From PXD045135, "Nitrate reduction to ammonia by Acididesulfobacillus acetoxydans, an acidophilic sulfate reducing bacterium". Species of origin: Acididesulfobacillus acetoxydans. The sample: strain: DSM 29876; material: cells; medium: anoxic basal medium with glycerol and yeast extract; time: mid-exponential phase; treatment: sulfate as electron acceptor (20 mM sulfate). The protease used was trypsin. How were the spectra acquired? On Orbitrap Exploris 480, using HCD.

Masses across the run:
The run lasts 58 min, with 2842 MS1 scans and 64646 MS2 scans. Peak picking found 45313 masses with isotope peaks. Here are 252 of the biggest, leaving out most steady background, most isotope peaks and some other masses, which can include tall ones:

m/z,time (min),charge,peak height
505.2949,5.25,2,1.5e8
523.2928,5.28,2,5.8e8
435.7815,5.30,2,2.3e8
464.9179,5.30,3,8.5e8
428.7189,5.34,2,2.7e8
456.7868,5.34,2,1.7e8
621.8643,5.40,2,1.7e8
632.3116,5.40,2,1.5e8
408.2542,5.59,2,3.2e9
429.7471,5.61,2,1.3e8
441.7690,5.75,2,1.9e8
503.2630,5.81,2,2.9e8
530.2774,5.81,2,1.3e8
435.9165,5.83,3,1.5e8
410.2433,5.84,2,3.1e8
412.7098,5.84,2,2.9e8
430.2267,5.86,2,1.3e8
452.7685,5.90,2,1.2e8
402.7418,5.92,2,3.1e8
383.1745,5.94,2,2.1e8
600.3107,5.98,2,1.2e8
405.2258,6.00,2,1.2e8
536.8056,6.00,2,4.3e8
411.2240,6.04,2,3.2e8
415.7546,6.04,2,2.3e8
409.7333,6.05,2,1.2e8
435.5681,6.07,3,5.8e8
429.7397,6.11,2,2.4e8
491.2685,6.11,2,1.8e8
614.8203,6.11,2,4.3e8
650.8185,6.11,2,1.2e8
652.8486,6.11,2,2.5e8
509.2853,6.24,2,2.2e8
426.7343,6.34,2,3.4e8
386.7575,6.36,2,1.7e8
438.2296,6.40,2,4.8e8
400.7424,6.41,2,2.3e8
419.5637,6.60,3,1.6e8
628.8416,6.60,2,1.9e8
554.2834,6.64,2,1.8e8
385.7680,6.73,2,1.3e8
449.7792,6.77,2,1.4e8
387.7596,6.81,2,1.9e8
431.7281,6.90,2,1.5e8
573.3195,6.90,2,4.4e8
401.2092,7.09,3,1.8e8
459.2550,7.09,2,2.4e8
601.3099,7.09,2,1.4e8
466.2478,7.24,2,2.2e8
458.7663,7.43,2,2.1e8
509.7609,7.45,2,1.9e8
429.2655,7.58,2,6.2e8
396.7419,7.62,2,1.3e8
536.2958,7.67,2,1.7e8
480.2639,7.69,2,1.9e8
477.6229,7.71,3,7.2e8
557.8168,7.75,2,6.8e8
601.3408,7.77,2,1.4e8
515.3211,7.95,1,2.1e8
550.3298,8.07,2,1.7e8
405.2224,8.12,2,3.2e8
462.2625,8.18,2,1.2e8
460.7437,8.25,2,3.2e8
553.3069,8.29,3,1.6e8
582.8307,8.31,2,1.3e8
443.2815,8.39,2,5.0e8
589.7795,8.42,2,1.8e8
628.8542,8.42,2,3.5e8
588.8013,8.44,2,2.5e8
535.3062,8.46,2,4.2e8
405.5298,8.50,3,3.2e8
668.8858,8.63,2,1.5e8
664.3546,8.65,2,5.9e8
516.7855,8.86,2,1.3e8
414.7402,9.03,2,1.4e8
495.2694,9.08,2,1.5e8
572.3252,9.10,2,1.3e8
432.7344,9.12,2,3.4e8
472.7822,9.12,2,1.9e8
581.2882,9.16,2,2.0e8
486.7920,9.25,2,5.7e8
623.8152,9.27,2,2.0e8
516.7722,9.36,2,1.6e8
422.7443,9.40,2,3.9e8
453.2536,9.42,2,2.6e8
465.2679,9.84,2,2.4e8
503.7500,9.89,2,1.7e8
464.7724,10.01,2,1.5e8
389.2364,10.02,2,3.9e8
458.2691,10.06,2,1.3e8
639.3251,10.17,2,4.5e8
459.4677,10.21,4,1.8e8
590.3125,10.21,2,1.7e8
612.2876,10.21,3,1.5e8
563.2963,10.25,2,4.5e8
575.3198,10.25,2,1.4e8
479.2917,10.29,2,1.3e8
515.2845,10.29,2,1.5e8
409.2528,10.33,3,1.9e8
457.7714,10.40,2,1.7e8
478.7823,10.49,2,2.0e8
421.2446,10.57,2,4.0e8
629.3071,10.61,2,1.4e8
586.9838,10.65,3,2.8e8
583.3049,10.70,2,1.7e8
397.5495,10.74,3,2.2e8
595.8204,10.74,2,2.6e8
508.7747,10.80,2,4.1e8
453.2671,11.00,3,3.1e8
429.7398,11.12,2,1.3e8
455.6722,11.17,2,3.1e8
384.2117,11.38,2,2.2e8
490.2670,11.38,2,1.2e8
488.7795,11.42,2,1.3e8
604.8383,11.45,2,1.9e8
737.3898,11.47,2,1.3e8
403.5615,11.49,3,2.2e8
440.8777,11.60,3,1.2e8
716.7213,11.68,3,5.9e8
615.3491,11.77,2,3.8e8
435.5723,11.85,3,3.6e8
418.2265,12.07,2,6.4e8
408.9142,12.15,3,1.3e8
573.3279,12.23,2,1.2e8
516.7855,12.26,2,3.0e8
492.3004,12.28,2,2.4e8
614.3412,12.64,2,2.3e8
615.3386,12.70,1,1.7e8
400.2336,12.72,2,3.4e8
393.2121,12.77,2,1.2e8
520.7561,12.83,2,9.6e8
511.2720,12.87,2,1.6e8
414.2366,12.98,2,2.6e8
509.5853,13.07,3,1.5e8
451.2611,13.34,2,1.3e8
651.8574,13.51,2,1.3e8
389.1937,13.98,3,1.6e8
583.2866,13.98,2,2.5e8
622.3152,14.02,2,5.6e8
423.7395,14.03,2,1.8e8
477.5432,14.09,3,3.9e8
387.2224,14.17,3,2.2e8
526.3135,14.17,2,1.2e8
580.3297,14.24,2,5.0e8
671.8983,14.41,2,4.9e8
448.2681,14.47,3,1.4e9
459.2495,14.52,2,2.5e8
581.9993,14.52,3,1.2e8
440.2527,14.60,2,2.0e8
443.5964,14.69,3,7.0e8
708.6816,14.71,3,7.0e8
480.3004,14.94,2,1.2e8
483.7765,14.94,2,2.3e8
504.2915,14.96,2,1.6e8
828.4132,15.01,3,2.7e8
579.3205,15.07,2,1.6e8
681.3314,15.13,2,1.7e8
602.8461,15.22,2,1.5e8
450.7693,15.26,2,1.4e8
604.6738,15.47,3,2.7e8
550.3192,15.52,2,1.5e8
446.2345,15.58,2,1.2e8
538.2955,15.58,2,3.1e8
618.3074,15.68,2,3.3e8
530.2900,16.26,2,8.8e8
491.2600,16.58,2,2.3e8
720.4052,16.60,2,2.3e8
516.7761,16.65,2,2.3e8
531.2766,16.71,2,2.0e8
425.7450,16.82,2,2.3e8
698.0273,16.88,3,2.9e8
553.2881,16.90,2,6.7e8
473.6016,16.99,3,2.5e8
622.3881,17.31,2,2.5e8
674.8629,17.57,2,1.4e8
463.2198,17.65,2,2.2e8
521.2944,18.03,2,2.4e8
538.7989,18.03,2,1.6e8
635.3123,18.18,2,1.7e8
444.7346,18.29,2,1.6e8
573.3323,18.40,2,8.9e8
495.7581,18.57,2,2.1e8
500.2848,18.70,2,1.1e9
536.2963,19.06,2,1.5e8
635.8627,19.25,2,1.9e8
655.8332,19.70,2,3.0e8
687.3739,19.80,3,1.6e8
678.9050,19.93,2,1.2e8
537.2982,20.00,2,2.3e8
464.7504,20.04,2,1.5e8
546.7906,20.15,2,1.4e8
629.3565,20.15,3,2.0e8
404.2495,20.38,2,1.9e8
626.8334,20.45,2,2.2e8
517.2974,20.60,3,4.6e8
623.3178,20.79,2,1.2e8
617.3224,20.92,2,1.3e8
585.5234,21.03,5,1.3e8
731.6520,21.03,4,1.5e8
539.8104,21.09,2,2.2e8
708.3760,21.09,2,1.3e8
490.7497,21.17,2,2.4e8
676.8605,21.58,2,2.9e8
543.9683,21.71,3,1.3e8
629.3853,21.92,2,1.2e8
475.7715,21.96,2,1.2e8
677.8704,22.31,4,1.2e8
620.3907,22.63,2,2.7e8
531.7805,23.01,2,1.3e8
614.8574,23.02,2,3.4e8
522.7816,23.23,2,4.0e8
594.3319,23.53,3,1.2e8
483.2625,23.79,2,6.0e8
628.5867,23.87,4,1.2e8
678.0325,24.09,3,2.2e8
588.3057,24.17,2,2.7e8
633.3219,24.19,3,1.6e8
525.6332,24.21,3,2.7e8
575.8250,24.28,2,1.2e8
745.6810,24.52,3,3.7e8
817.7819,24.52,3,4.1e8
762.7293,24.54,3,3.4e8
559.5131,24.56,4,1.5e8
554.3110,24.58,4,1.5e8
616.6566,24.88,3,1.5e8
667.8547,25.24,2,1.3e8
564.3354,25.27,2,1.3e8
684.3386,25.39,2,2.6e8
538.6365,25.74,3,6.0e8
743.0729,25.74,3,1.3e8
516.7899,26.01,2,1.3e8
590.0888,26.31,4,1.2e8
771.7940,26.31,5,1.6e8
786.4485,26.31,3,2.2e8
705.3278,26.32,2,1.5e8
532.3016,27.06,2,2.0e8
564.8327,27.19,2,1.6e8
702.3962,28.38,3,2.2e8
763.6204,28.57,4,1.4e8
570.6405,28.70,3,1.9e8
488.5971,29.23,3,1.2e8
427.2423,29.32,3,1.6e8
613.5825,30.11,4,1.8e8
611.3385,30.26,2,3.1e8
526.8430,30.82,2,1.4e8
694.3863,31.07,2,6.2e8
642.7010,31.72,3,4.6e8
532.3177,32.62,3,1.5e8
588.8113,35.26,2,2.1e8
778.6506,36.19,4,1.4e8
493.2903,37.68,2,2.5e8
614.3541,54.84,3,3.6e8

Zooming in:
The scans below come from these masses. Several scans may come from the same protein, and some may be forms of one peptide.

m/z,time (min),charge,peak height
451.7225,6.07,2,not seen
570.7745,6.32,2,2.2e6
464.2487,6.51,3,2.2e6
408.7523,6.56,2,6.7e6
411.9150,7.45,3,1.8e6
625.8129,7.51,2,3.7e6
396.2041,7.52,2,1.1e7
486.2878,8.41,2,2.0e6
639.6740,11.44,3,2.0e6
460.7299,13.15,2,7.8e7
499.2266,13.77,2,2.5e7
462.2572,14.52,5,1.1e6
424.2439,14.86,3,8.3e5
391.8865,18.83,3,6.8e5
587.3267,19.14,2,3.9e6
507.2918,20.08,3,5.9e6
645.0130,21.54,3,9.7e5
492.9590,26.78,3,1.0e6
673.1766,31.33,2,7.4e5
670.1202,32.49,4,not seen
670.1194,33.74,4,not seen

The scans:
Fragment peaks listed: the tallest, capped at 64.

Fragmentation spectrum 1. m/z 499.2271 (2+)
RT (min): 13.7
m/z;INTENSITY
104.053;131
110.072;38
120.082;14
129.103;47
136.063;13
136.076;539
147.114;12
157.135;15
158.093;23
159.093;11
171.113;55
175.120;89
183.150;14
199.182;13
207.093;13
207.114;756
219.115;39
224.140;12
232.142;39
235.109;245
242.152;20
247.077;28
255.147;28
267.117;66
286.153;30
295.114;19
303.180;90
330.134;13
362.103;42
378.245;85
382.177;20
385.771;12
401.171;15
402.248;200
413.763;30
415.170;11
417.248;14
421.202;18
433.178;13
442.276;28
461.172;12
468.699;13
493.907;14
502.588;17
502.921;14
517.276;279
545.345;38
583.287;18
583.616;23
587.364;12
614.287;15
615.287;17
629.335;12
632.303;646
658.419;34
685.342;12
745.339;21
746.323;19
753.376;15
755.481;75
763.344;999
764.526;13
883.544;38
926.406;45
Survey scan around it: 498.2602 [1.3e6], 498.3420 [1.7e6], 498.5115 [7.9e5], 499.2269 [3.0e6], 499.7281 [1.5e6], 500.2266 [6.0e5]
Candidates, best first:
1. AYMDDVAGR 99%
Peak annotations: Imm-M = 104.053 | Imm-Y = 136.076 | y1-NH3 = 158.093 | int(VA) = 171.113 | y1 = 175.120 | a2 = 207.114 | y2 = 232.142 | b2 = 235.109 | int(MD) = 247.077 | int(YM-CO) = 267.117 | y3-NH3 = 286.153 | int(YM) = 295.114 | y3 = 303.180 | int(DDV) = 330.134 | int(MDD) = 362.103 | y7++ = 382.177 | int(DDVA) = 401.171 | y4 = 402.248 | int(MDDV) = 461.172 | y5 = 517.276 | y6-H2O = 614.287 | y6 = 632.303 | y7-H2O = 745.339 | y7-NH3 = 746.323 | y7 = 763.344 | y8 = 926.406

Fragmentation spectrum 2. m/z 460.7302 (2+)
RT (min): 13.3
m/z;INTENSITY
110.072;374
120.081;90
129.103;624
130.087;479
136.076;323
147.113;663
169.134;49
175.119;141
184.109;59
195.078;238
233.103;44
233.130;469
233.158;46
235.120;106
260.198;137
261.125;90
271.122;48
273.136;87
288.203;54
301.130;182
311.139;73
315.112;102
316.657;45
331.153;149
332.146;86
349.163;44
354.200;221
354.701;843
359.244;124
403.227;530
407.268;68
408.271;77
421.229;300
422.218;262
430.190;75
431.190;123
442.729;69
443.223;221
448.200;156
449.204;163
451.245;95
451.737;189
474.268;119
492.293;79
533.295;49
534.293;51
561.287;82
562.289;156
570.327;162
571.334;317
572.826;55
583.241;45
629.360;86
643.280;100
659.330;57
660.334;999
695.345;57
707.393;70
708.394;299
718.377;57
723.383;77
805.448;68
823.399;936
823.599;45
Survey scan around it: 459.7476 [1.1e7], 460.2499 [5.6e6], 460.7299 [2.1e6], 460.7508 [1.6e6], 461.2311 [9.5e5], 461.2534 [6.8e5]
Candidates, best first:
1. PYGEDALR 99%
Peak annotations: Imm-Y = 136.076 | y1 = 175.119 | a2 = 233.130 | b2 = 261.125 | y2 = 288.203 | y3 = 359.244 | y4 = 474.268 | y6 = 660.334 | y7 = 823.399
Looks chimeric with: NPHYFLK/2 at m/z 459.75, with y1 = 147.113 | y2 = 260.198 | b3 = 349.163 | y3 = 407.268 | y4 = 570.327 | y5 = 707.393

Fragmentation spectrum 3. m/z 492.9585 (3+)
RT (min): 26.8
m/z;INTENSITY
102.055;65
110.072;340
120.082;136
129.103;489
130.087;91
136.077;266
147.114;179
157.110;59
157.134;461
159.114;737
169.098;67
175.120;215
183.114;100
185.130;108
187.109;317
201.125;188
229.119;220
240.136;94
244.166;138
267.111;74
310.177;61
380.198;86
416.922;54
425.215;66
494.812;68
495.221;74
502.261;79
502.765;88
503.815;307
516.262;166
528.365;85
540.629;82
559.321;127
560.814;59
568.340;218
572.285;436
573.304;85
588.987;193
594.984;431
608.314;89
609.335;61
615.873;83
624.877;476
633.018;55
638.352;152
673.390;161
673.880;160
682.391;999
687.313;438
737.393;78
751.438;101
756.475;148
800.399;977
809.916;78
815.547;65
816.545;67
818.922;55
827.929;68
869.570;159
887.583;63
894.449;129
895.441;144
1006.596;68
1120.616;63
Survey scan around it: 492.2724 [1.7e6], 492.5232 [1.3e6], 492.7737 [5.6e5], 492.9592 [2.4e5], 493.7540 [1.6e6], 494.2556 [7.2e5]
Candidates, best first:
1. LDIEHLLDRKPK 99%
Peak annotations: Imm-E = 102.055 | Imm-H = 110.072 | y1-H2O = 129.103 | y1-NH3 = 130.087 | y1 = 147.114 | a2 = 201.125 | b2 = 229.119 | y2 = 244.166 | y10+++ = 416.922 | y8-H2O++ = 494.812 | int(DIEH) = 495.221 | y8++ = 503.815 | y4 = 528.365 | y9++ = 568.340 | b5 = 608.314 | y10-H2O++ = 615.873 | y10++ = 624.877 | y11-H2O++ = 673.390 | y11-NH3++ = 673.880 | y11++ = 682.391 | y6 = 756.475 | y7 = 869.570

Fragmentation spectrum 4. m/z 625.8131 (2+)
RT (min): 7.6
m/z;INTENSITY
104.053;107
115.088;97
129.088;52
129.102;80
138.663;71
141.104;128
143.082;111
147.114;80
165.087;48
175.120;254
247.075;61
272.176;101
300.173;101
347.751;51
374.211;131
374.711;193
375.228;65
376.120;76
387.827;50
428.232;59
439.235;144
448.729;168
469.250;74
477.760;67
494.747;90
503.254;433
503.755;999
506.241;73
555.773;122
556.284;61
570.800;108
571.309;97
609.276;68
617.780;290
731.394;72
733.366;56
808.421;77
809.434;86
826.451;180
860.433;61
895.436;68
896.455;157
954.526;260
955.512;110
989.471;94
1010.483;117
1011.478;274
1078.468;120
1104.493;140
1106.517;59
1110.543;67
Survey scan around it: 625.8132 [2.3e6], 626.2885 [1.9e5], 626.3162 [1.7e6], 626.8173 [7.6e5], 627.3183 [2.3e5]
Candidates, best first: no confident match

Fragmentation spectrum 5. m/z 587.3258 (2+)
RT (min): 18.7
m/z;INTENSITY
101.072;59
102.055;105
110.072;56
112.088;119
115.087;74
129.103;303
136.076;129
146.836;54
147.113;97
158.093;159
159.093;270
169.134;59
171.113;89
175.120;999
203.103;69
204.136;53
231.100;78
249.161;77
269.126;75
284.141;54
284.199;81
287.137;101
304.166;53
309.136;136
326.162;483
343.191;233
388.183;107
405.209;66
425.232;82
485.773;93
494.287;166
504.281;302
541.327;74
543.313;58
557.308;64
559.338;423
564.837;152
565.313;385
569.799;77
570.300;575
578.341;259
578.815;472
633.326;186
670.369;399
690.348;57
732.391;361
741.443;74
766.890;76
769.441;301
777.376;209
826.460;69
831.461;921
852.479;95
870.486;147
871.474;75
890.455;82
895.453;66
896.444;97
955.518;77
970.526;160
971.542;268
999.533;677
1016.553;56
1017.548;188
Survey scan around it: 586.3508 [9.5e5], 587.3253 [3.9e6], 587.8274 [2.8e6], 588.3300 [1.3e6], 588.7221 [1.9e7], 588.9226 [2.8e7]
Candidates, best first:
1. WRVVEVTER 99%
Peak annotations: Imm-E = 102.055 | Imm-R-NH3 = 112.088 | y1-NH3 = 158.093 | Imm-W = 159.093 | y1 = 175.120 | int(TE-CO) = 203.103 | int(TE) = 231.100 | y2-NH3 = 287.137 | y2 = 304.166 | b2-NH3 = 326.162 | b2 = 343.191 | y3-NH3 = 388.183 | y3 = 405.209 | b3-NH3 = 425.232 | y8-NH3++ = 485.773 | y8++ = 494.287 | y4 = 504.281 | b4 = 541.327 | precursor-NH3++ = 578.815 | y5 = 633.326 | b5 = 670.369 | y6 = 732.391 | a6 = 741.443 | b6 = 769.441 | y7 = 831.461 | b7-H2O = 852.479 | b7 = 870.486 | y8-NH3 = 970.526 | a8 = 971.542 | b8 = 999.533

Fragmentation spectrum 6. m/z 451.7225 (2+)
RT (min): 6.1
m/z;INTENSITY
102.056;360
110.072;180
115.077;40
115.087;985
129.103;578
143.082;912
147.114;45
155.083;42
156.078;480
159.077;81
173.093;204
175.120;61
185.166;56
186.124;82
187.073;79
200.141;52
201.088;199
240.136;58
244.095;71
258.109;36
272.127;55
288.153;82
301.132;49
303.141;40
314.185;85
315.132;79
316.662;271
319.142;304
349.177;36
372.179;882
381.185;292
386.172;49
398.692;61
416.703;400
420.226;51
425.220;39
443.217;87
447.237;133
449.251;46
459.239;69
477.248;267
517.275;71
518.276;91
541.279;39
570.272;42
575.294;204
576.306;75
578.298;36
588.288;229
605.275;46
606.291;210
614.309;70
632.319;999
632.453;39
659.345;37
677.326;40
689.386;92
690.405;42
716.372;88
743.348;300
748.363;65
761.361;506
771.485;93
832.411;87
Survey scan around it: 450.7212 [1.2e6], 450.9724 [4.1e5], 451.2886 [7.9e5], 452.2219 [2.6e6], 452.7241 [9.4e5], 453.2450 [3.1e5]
Candidates, best first:
1. DAGAAGDVAR 90%
Peak annotations: a2 = 159.077 | y1 = 175.120 | b2 = 187.073 | b3 = 244.095 | b4 = 315.132 | b5 = 386.172 | precursor-NH3++ = 443.217 | y5 = 517.275 | y7 = 659.345 | y8 = 716.372

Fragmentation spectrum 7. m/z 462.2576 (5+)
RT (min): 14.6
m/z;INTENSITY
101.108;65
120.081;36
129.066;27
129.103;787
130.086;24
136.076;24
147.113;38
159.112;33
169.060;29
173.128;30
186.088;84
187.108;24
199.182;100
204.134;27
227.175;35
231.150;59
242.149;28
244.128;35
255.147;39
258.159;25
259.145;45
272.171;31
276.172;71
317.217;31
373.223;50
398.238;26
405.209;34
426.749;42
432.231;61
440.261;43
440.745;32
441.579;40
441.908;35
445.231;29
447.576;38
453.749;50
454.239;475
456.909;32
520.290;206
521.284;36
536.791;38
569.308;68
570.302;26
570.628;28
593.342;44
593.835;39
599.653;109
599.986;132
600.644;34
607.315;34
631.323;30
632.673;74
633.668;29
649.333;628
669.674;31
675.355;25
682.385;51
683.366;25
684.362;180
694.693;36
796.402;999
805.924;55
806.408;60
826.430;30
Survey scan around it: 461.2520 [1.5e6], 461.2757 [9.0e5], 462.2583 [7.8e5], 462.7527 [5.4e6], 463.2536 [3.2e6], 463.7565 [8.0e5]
Candidates, best first:
1. LLGQVSVDKPSSDRPPKAPGMK 90%
Peak annotations: Imm-K = 101.108 | y1-H2O = 129.103 | y1-NH3 = 130.086 | y1 = 147.113 | a2 = 199.182 | b2 = 227.175 | y4 = 432.231 | y16+++ = 570.628 | y17+++ = 599.653 | y17+++ 13C = 599.986 | y18+++ = 632.673 | y19+++ = 675.355 | y13++ = 684.362 | y15++ = 805.924
Looks chimeric with: AGLLHDIGK/2 at m/z 462.27, with b2 = 129.066 | y2 = 204.134 | b3 = 242.149 | y3 = 317.217 | y5 = 569.308 | y6 = 682.385

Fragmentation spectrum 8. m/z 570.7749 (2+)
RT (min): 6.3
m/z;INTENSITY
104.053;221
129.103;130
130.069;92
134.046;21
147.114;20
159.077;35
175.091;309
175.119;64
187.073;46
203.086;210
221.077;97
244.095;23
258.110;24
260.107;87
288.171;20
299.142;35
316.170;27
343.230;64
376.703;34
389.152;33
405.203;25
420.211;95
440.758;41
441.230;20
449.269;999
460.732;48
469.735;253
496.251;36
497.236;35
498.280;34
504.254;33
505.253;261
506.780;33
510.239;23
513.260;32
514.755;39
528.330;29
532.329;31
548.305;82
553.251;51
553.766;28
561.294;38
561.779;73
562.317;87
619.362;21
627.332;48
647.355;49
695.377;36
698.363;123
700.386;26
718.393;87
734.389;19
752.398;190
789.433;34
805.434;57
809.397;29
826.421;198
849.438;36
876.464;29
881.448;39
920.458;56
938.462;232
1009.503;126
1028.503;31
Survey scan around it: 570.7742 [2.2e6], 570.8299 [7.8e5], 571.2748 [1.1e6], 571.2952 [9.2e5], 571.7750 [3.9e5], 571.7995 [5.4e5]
Candidates, best first:
1. MAGEGFKKASD 99%
Peak annotations: Imm-M = 104.053 | y1 = 134.046 | int(AS) = 159.077 | a2 = 175.091 | int(GE) = 187.073 | b2 = 203.086 | y2 = 221.077 | int(GEG) = 244.095 | int(AGE) = 258.110 | b3 = 260.107 | y7++ = 376.703 | b4 = 389.152 | y4 = 420.211 | y8++ = 441.230 | y9++ = 469.735 | y10-H2O++ = 496.251 | b10++ = 504.254 | y10++ = 505.253 | y5 = 548.305 | y6 = 695.377 | y7-H2O = 734.389 | y7 = 752.398 | b8 = 849.438 | y8 = 881.448 | y9 = 938.462 | y10 = 1009.503

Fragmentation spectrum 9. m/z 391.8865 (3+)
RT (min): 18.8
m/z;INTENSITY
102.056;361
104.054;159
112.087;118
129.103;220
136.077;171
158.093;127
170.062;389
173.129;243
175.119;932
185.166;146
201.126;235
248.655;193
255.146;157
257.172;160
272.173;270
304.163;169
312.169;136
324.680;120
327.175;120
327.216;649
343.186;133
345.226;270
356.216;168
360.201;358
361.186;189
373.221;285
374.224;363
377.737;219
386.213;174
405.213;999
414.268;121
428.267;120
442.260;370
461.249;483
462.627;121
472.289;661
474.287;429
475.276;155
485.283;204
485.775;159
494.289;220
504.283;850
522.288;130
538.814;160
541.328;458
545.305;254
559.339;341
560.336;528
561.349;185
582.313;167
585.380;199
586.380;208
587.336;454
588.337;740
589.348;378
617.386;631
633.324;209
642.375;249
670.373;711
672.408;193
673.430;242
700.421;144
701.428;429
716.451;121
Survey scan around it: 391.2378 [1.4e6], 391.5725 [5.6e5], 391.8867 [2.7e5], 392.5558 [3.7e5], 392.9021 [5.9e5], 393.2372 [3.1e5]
Same neutral mass as scan 5, at another charge and at about the same time. Shared peaks include scan 5's b4, b5, y1, y2, y3, y4, y5 and y8++.
Candidates, best first:
1. WRVVEVTER 99%
Peak annotations: Imm-E = 102.056 | Imm-R-NH3 = 112.087 | y1-NH3 = 158.093 | y1 = 175.119 | y2 = 304.163 | b5-NH3++ = 327.175 | b2 = 343.186 | precursor-NH3+++ = 386.213 | y3 = 405.213 | a3 = 414.268 | b3 = 442.260 | y8-H2O++ = 485.283 | y8-NH3++ = 485.775 | y8++ = 494.289 | y4 = 504.283 | b4 = 541.328 | y5 = 633.324 | a5 = 642.375 | b5 = 670.373
Looks chimeric with: RLGPYLVTPR/3 at m/z 391.24, with y2 = 272.173 | b3 = 327.216 | y3 = 373.221 | y4 = 472.289 | y5 = 585.380 | b5 = 587.336 | b6 = 700.421

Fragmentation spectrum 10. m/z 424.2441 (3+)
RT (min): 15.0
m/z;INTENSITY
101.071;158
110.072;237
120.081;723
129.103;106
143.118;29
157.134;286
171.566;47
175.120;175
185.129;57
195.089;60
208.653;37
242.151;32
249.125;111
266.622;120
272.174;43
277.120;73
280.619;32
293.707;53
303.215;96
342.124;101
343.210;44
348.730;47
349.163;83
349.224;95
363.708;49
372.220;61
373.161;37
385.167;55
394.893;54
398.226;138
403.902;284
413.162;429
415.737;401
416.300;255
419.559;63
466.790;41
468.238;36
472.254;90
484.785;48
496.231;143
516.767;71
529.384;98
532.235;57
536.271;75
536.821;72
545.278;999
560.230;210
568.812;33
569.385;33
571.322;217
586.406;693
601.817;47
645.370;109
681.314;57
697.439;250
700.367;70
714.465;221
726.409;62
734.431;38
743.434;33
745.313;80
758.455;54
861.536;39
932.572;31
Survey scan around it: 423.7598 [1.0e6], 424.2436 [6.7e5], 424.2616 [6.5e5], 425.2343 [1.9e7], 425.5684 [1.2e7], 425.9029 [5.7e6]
Candidates, best first:
1. GDLQVIGGVREK 60%
Peak annotations: Imm-Q = 101.071 | y1-H2O = 129.103 | y9-NH3++ = 484.785 | b5-NH3 = 496.231 | y5-NH3 = 571.322 | y6 = 645.370 | y7 = 758.455
Looks chimeric with: HGM(+15.99)AFQGLLKR/3 at m/z 425.23, with y1 = 175.120 | b2 = 195.089 | y2 = 303.215 | b3 = 342.124 | b4 = 413.162 | y3 = 416.300 | y4 = 529.384 | b5 = 560.230 | y5 = 586.406 | y6 = 714.465 | b7 = 745.313 | y7 = 861.536 | y8 = 932.572

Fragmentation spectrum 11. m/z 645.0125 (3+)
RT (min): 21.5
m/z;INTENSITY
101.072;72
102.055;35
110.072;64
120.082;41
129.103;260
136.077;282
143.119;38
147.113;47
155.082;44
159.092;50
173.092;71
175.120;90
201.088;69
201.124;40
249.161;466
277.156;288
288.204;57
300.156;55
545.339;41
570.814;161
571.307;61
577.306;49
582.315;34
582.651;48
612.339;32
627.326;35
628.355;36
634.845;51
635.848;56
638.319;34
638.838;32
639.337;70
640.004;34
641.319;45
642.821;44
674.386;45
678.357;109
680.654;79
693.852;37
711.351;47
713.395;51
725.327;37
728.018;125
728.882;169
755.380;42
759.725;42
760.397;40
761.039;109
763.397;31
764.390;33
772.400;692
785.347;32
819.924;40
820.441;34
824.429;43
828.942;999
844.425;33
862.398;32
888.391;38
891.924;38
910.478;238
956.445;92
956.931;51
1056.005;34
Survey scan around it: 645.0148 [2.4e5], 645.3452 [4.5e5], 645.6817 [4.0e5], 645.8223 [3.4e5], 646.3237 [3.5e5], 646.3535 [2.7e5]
Candidates, best first:
1. IYISTSQPGREALAEAAR 99%
Peak annotations: Imm-Q = 101.072 | Imm-E = 102.055 | Imm-Y = 136.077 | int(PG) = 155.082 | int(EA-CO) = 173.092 | y1 = 175.120 | int(EA) = 201.088 | int(IS) = 201.124 | a2 = 249.161 | b2 = 277.156 | y11++ = 570.814 | y12++ = 634.845 | precursor-NH3+++ = 639.337 | y13++ = 678.357 | y14++ = 728.882 | y15-H2O++ = 763.397 | y15++ = 772.400 | y16-H2O++ = 819.924 | y16-NH3++ = 820.441 | y16++ = 828.942 | y17++ = 910.478

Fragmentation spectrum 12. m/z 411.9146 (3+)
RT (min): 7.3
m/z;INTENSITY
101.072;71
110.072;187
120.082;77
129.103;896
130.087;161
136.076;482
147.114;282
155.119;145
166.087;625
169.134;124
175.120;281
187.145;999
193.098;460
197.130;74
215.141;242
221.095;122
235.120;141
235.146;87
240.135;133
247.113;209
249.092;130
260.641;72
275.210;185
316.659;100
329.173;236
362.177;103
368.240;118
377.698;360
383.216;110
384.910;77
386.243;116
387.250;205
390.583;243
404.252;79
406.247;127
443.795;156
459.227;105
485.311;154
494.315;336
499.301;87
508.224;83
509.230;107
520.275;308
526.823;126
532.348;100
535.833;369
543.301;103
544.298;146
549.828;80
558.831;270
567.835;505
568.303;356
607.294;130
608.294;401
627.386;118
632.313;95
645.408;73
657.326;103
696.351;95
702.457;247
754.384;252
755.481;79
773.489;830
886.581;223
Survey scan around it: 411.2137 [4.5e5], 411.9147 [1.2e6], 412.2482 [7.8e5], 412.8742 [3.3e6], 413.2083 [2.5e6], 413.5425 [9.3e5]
Candidates, best first:
1. VM(+15.99)TIAGLKEKK 99%
Peak annotations: y1-H2O = 129.103 | y1-NH3 = 130.087 | y1 = 147.114 | b2 = 247.113 | y2 = 275.210 | int(M(+15.99)TI) = 362.177 | y3-H2O = 386.243 | y7++ = 387.250 | precursor-CH4SO+++ = 390.583 | y3 = 404.252 | y8++ = 443.795 | y9-H2O++ = 485.311 | y9++ = 494.315 | y4 = 532.348 | y10-CH4SO++ = 535.833 | y10-H2O++ = 558.831 | y10++ = 567.835 | y6 = 702.457 | y7-H2O = 755.481 | y7 = 773.489 | y8 = 886.581

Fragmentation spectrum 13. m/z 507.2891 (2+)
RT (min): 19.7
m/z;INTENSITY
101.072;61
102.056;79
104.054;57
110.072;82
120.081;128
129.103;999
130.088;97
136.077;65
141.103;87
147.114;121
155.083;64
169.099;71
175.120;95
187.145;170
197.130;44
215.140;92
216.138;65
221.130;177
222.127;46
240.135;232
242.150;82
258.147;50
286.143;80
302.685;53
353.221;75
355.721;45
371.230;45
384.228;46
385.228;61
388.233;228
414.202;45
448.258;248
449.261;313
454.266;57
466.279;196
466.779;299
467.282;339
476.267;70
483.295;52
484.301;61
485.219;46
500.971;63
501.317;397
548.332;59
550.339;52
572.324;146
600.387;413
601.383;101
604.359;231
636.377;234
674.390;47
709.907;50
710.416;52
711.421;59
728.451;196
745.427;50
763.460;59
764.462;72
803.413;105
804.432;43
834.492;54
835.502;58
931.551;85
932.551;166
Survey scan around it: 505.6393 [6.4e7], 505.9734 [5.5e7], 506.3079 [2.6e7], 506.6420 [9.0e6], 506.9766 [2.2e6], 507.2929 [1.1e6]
Candidates, best first:
1. GDLQVIGGVR 90%
Peak annotations: Imm-Q = 101.072 | y1 = 175.120 | a3 = 258.147 | b3 = 286.143 | y4 = 388.233 | b4 = 414.202 | y5 = 501.317 | y6 = 600.387 | y7-NH3 = 711.421 | y7 = 728.451

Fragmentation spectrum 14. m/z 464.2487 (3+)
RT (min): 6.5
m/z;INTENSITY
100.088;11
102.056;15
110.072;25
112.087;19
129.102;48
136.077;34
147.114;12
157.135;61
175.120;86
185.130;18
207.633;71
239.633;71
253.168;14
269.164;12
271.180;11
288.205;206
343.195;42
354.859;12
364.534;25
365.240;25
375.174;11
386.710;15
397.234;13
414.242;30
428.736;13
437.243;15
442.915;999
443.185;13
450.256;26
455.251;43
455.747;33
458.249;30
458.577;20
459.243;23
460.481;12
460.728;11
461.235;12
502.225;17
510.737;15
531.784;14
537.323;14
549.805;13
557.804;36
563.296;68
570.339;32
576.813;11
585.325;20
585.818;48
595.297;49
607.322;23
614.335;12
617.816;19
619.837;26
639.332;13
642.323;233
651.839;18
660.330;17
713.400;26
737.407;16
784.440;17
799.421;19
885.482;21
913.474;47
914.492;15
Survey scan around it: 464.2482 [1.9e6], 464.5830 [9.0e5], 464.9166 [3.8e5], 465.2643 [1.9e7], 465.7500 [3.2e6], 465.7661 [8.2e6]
Candidates, best first:
1. ALDRVSAAEM(+15.99)RR 90%
Peak annotations: Imm-E = 102.056 | Imm-R-NH3 = 112.087 | a2 = 157.135 | y1 = 175.120 | b2 = 185.130 | y3-CH4SO++ = 207.633 | y3++ = 239.633 | b5-H2O++ = 269.164 | y9+++ = 364.534 | precursor-CH4SO+++ = 442.915 | precursor-H2O+++ = 458.249 | precursor-NH3+++ = 458.577 | y8-H2O++ = 459.243 | y3-NH3 = 461.235 | b5-H2O = 537.323 | y10-NH3++ = 595.297 | y11-NH3++ = 651.839 | y5-H2O = 660.330 | b7 = 713.400 | b8 = 784.440 | a9 = 885.482 | b9 = 913.474

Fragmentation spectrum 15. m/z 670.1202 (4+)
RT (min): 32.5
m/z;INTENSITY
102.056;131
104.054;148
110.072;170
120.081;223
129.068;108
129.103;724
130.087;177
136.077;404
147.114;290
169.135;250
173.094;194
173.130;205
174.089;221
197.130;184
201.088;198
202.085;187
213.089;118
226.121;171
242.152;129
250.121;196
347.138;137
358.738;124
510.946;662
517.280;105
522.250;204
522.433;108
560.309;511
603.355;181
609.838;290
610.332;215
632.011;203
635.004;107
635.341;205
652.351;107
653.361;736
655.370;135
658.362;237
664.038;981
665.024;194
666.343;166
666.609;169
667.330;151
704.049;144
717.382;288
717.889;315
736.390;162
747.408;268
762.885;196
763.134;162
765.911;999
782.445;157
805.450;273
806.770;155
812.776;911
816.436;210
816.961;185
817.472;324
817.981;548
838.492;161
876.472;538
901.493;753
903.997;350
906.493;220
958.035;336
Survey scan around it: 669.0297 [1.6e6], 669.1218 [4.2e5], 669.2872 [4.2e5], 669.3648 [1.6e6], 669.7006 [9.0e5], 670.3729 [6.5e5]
Candidates, best first:
1. AGIPVMGHIGLTPQSVSALGGFRAQGR 90%
Peak annotations: Imm-M = 104.054 | Imm-H = 110.072 | Imm-F = 120.081 | b2 = 129.068 | int(PV-CO) = 169.135 | int(PV) = 197.130 | int(PQ) = 226.121 | b3 = 242.152 | y15+++ = 510.946 | int(PVMGH) = 522.250 | y11++ = 560.309 | y12++ = 609.838 | int(PVMGHI) = 635.341 | y13++ = 653.361 | y14++ = 717.382 | y14++ 13C = 717.889 | y22+++ = 747.408 | y15++ = 765.911 | y24+++ = 812.776 | y16++ = 816.436 | b9 = 876.472 | y18++ = 901.493 | b19-H2O++ = 906.493 | y19++ = 958.035

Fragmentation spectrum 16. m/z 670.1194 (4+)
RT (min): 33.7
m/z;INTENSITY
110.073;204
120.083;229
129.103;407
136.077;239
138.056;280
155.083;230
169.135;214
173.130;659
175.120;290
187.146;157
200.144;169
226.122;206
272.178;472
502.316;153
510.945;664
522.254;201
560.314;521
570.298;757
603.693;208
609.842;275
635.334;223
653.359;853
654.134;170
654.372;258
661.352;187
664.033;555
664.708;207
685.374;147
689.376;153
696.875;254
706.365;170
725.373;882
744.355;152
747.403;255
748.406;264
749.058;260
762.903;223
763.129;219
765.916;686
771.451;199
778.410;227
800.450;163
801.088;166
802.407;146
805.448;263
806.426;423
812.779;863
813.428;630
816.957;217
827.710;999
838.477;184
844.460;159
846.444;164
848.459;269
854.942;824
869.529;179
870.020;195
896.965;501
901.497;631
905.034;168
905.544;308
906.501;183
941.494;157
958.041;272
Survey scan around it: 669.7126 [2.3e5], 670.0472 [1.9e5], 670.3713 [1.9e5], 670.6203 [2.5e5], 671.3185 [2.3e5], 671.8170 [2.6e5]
Same precursor as scan 15. Recurring here: scan 15's y12++, y13++, y15++, y15+++, y18++, y19++, y22+++ and y24+++.
Candidates, best first:
1. AGIPVMGHIGLTPQSVSALGGFRAQGR 90%
Peak annotations: Imm-H = 110.073 | Imm-F = 120.083 | y1 = 175.120 | y15+++ = 510.945 | int(PVMGH) = 522.254 | y11++ = 560.314 | int(PQSVSA) = 570.298 | y12++ = 609.842 | y13++ = 653.359 | y22+++ = 747.403 | y15++ = 765.916 | y24+++ = 812.779 | y8 = 848.459 | y18++ = 901.497 | b19-H2O++ = 906.501 | y19++ = 958.041

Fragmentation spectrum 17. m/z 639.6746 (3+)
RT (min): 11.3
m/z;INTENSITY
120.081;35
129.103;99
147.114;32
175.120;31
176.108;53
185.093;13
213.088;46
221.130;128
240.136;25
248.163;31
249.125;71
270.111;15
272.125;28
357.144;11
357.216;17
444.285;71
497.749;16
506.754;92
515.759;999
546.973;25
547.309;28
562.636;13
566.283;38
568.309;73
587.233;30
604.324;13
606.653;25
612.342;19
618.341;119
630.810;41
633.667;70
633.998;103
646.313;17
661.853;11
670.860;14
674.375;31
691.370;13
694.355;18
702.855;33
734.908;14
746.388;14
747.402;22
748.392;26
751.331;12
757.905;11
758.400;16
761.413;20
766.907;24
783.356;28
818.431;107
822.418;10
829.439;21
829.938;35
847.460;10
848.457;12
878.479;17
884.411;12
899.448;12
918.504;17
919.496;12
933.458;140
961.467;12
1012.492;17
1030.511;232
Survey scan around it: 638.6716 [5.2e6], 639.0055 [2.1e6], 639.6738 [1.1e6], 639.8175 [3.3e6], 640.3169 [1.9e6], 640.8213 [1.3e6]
Candidates, best first:
1. VDGIKLEGGREM(+15.99)ADRVR 90%
Peak annotations: y1 = 175.120 | b3 = 272.125 | y8-H2O++ = 515.759 | y15+++ = 568.309 | y16+++ = 606.653 | precursor-CH4SO+++ = 618.341 | precursor-H2O+++ = 633.667 | precursor-NH3+++ = 633.998 | y11++ = 646.313 | y12-CH4SO++ = 670.860 | y12++ = 702.855 | y13-CH4SO++ = 734.908 | y13-H2O++ = 757.905 | y13-NH3++ = 758.400 | y13++ = 766.907 | b15++ = 822.418 | y8-H2O = 1030.511

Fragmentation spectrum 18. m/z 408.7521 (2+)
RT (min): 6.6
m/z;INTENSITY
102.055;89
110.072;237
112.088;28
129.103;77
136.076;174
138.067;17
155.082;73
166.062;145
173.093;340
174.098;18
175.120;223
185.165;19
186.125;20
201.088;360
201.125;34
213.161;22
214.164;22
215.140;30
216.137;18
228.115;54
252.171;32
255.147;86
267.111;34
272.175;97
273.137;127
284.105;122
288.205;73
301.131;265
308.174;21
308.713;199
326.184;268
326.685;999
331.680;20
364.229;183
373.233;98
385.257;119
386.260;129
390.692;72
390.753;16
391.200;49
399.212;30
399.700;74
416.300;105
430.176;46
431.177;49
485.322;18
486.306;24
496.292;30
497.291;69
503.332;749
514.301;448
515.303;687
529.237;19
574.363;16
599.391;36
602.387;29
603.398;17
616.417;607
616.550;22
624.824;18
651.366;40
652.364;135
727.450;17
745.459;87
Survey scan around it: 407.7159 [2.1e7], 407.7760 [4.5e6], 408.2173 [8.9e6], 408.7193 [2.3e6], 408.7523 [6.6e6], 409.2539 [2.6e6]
Candidates, best first:
1. AEISKLR 99%
Peak annotations: Imm-E = 102.055 | Imm-R-NH3 = 112.088 | a2 = 173.093 | a2 13C = 174.098 | y1 = 175.120 | b2 = 201.088 | y4++ = 252.171 | y2 = 288.205 | y5++ = 308.713 | y6-H2O++ = 364.229 | y6++ = 373.233 | y3 = 416.300 | y4-H2O = 485.322 | y4-NH3 = 486.306 | y4 = 503.332 | y5-NH3 = 599.391 | y5 = 616.417 | y6-H2O = 727.450 | y6 = 745.459

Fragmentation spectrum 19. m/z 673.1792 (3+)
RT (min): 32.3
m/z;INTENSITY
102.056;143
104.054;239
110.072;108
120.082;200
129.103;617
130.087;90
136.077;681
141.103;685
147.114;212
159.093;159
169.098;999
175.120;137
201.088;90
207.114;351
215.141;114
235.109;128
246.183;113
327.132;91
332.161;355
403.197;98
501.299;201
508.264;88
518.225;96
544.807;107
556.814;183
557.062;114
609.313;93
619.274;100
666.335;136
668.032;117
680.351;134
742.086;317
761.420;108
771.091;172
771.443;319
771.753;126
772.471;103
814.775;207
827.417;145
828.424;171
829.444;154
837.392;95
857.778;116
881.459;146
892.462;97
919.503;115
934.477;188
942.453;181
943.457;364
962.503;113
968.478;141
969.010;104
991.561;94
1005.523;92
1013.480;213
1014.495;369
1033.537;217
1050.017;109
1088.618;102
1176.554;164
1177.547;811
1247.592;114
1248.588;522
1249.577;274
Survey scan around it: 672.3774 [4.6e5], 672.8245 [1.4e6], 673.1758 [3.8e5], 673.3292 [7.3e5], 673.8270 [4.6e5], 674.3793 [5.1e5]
Candidates, best first: no reliable match

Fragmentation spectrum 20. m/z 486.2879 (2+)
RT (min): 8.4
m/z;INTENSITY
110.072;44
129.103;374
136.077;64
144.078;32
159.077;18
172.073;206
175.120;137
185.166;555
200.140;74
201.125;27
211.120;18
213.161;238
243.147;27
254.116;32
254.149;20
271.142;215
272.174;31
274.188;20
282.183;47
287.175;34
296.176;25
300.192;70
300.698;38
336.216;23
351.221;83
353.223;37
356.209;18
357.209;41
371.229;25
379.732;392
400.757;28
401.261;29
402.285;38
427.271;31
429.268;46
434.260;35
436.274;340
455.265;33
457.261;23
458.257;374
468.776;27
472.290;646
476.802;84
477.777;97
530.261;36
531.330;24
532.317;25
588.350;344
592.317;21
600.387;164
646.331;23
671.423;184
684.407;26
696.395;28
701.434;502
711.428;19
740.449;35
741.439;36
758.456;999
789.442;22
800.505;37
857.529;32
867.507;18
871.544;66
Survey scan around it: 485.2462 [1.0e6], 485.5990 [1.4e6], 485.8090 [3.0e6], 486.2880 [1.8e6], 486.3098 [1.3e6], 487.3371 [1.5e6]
Candidates, best first:
1. NGVLGEKVR 99%
Peak annotations: a2 = 144.078 | b2 = 172.073 | y1 = 175.120 | a3 = 243.147 | b3-NH3 = 254.116 | b3 = 271.142 | y2 = 274.188 | y6++ = 351.221 | y7++ = 400.757 | y3 = 402.285 | y8++ = 429.268 | precursor-NH3++ = 477.777 | y4 = 531.330 | y5 = 588.350 | y6-NH3 = 684.407 | y6 = 701.434 | y7 = 800.505 | y8 = 857.529
Looks chimeric with: VLSAKPLSR/2 at m/z 485.81, with b2 = 213.161 | b3 = 300.192 | b4 = 371.229 | y4 = 472.290 | y5 = 600.387 | y6 = 671.423 | y7 = 758.456 | y8 = 871.544

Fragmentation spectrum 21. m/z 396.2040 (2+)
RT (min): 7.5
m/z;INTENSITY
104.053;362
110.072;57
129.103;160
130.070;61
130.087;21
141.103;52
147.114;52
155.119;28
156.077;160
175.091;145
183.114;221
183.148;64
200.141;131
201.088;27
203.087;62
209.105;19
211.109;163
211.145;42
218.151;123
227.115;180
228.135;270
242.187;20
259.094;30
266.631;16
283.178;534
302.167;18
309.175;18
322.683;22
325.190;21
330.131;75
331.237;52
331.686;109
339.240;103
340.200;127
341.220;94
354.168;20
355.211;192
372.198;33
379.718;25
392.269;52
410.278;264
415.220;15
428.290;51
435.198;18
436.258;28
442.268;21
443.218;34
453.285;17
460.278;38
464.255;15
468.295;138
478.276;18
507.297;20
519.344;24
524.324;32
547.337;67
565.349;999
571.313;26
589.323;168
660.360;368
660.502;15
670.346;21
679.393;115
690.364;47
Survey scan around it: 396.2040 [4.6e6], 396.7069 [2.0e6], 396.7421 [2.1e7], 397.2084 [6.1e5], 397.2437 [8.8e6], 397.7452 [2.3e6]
Candidates, best first:
1. MAEEIAK 99%
Peak annotations: Imm-M = 104.053 | y1-H2O = 129.103 | y1-NH3 = 130.087 | y1 = 147.114 | a2 = 175.091 | y2-H2O = 200.141 | b2 = 203.087 | y2 = 218.151 | int(AEE) = 330.131 | y3 = 331.237 | y4-H2O = 442.268 | int(AEEI) = 443.218 | y4 = 460.278 | y5-H2O = 571.313 | y5 = 589.323 | y6 = 660.360
Looks chimeric with: INPLKAH/2 at m/z 396.74, with y1 = 156.077 | y2 = 227.115 | b2 = 228.135 | b3 = 325.190 | y3 = 355.211 | y4 = 468.295 | y5 = 565.349 | y6 = 679.393

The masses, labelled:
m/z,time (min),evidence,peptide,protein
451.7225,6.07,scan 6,DAGAAGDVAR,Epoxyqueuosine reductase QueG (A0A8S0WPZ7)
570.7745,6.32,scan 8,MAGEGFKKASD,panB
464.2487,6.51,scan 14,ALDRVSAAEM(+15.99)RR,Carbamate kinase (A0A8S0XD03)
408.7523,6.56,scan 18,AEISKLR,ABC transporter (A0A8S0Y4S8)
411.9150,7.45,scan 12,VM(+15.99)TIAGLKEKK,panB
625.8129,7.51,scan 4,unknown,-
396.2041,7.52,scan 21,MAEEIAK,Threonylcarbamoyl-AMP synthase (A0A8S0WL05)
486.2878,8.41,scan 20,NGVLGEKVR,Cobalamin B12-binding domain protein (A0A8S0W202)
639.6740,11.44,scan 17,VDGIKLEGGREM(+15.99)ADRVR,panB
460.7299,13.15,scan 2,PYGEDALR,panB
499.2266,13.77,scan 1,AYMDDVAGR,panB
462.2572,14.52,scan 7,LLGQVSVDKPSSDRPPKAPGMK,Threonylcarbamoyl-AMP synthase (A0A8S0WL05)
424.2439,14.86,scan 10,GDLQVIGGVREK (uncertain),"Threonylcarbamoyl-AMP synthase (A0A8S0WL05), if the peptide is right"
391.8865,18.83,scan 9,WRVVEVTER,rpsQ
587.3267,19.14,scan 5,WRVVEVTER,rpsQ
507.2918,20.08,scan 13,GDLQVIGGVR,Threonylcarbamoyl-AMP synthase (A0A8S0WL05)
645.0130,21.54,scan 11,IYISTSQPGREALAEAAR,Threonylcarbamoyl-AMP synthase (A0A8S0WL05)
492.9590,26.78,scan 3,LDIEHLLDRKPK,ABC transporter (A0A8S0Y4S8)
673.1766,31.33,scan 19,unknown,-
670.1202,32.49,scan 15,AGIPVMGHIGLTPQSVSALGGFRAQGR,panB
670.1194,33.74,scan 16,AGIPVMGHIGLTPQSVSALGGFRAQGR,panB

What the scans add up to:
- Scans 1, 2, 8, 12, 15, 16 and 17: 6 peptides of 3-methyl-2-oxobutanoate hydroxymethyltransferase (panB, A0A8S0VW86). These scans cover residues 2-9, 13-23, 120-136, 141-167, 258-266 and 289-299 of its 299 residues.
- Scans 3 and 18: 2 peptides of ABC transporter (DEACI_4028, A0A8S0Y4S8). These scans cover residues 121-132 and 174-180 of its 366 residues.
- Scans 7, 11, 13 and 21: 4 peptides of Threonylcarbamoyl-AMP synthase (DEACI_0371, A0A8S0WL05). These scans cover residues 6-23, 209-230, 238-247 and 254-260 of its 353 residues. Scan 10 may belong here too.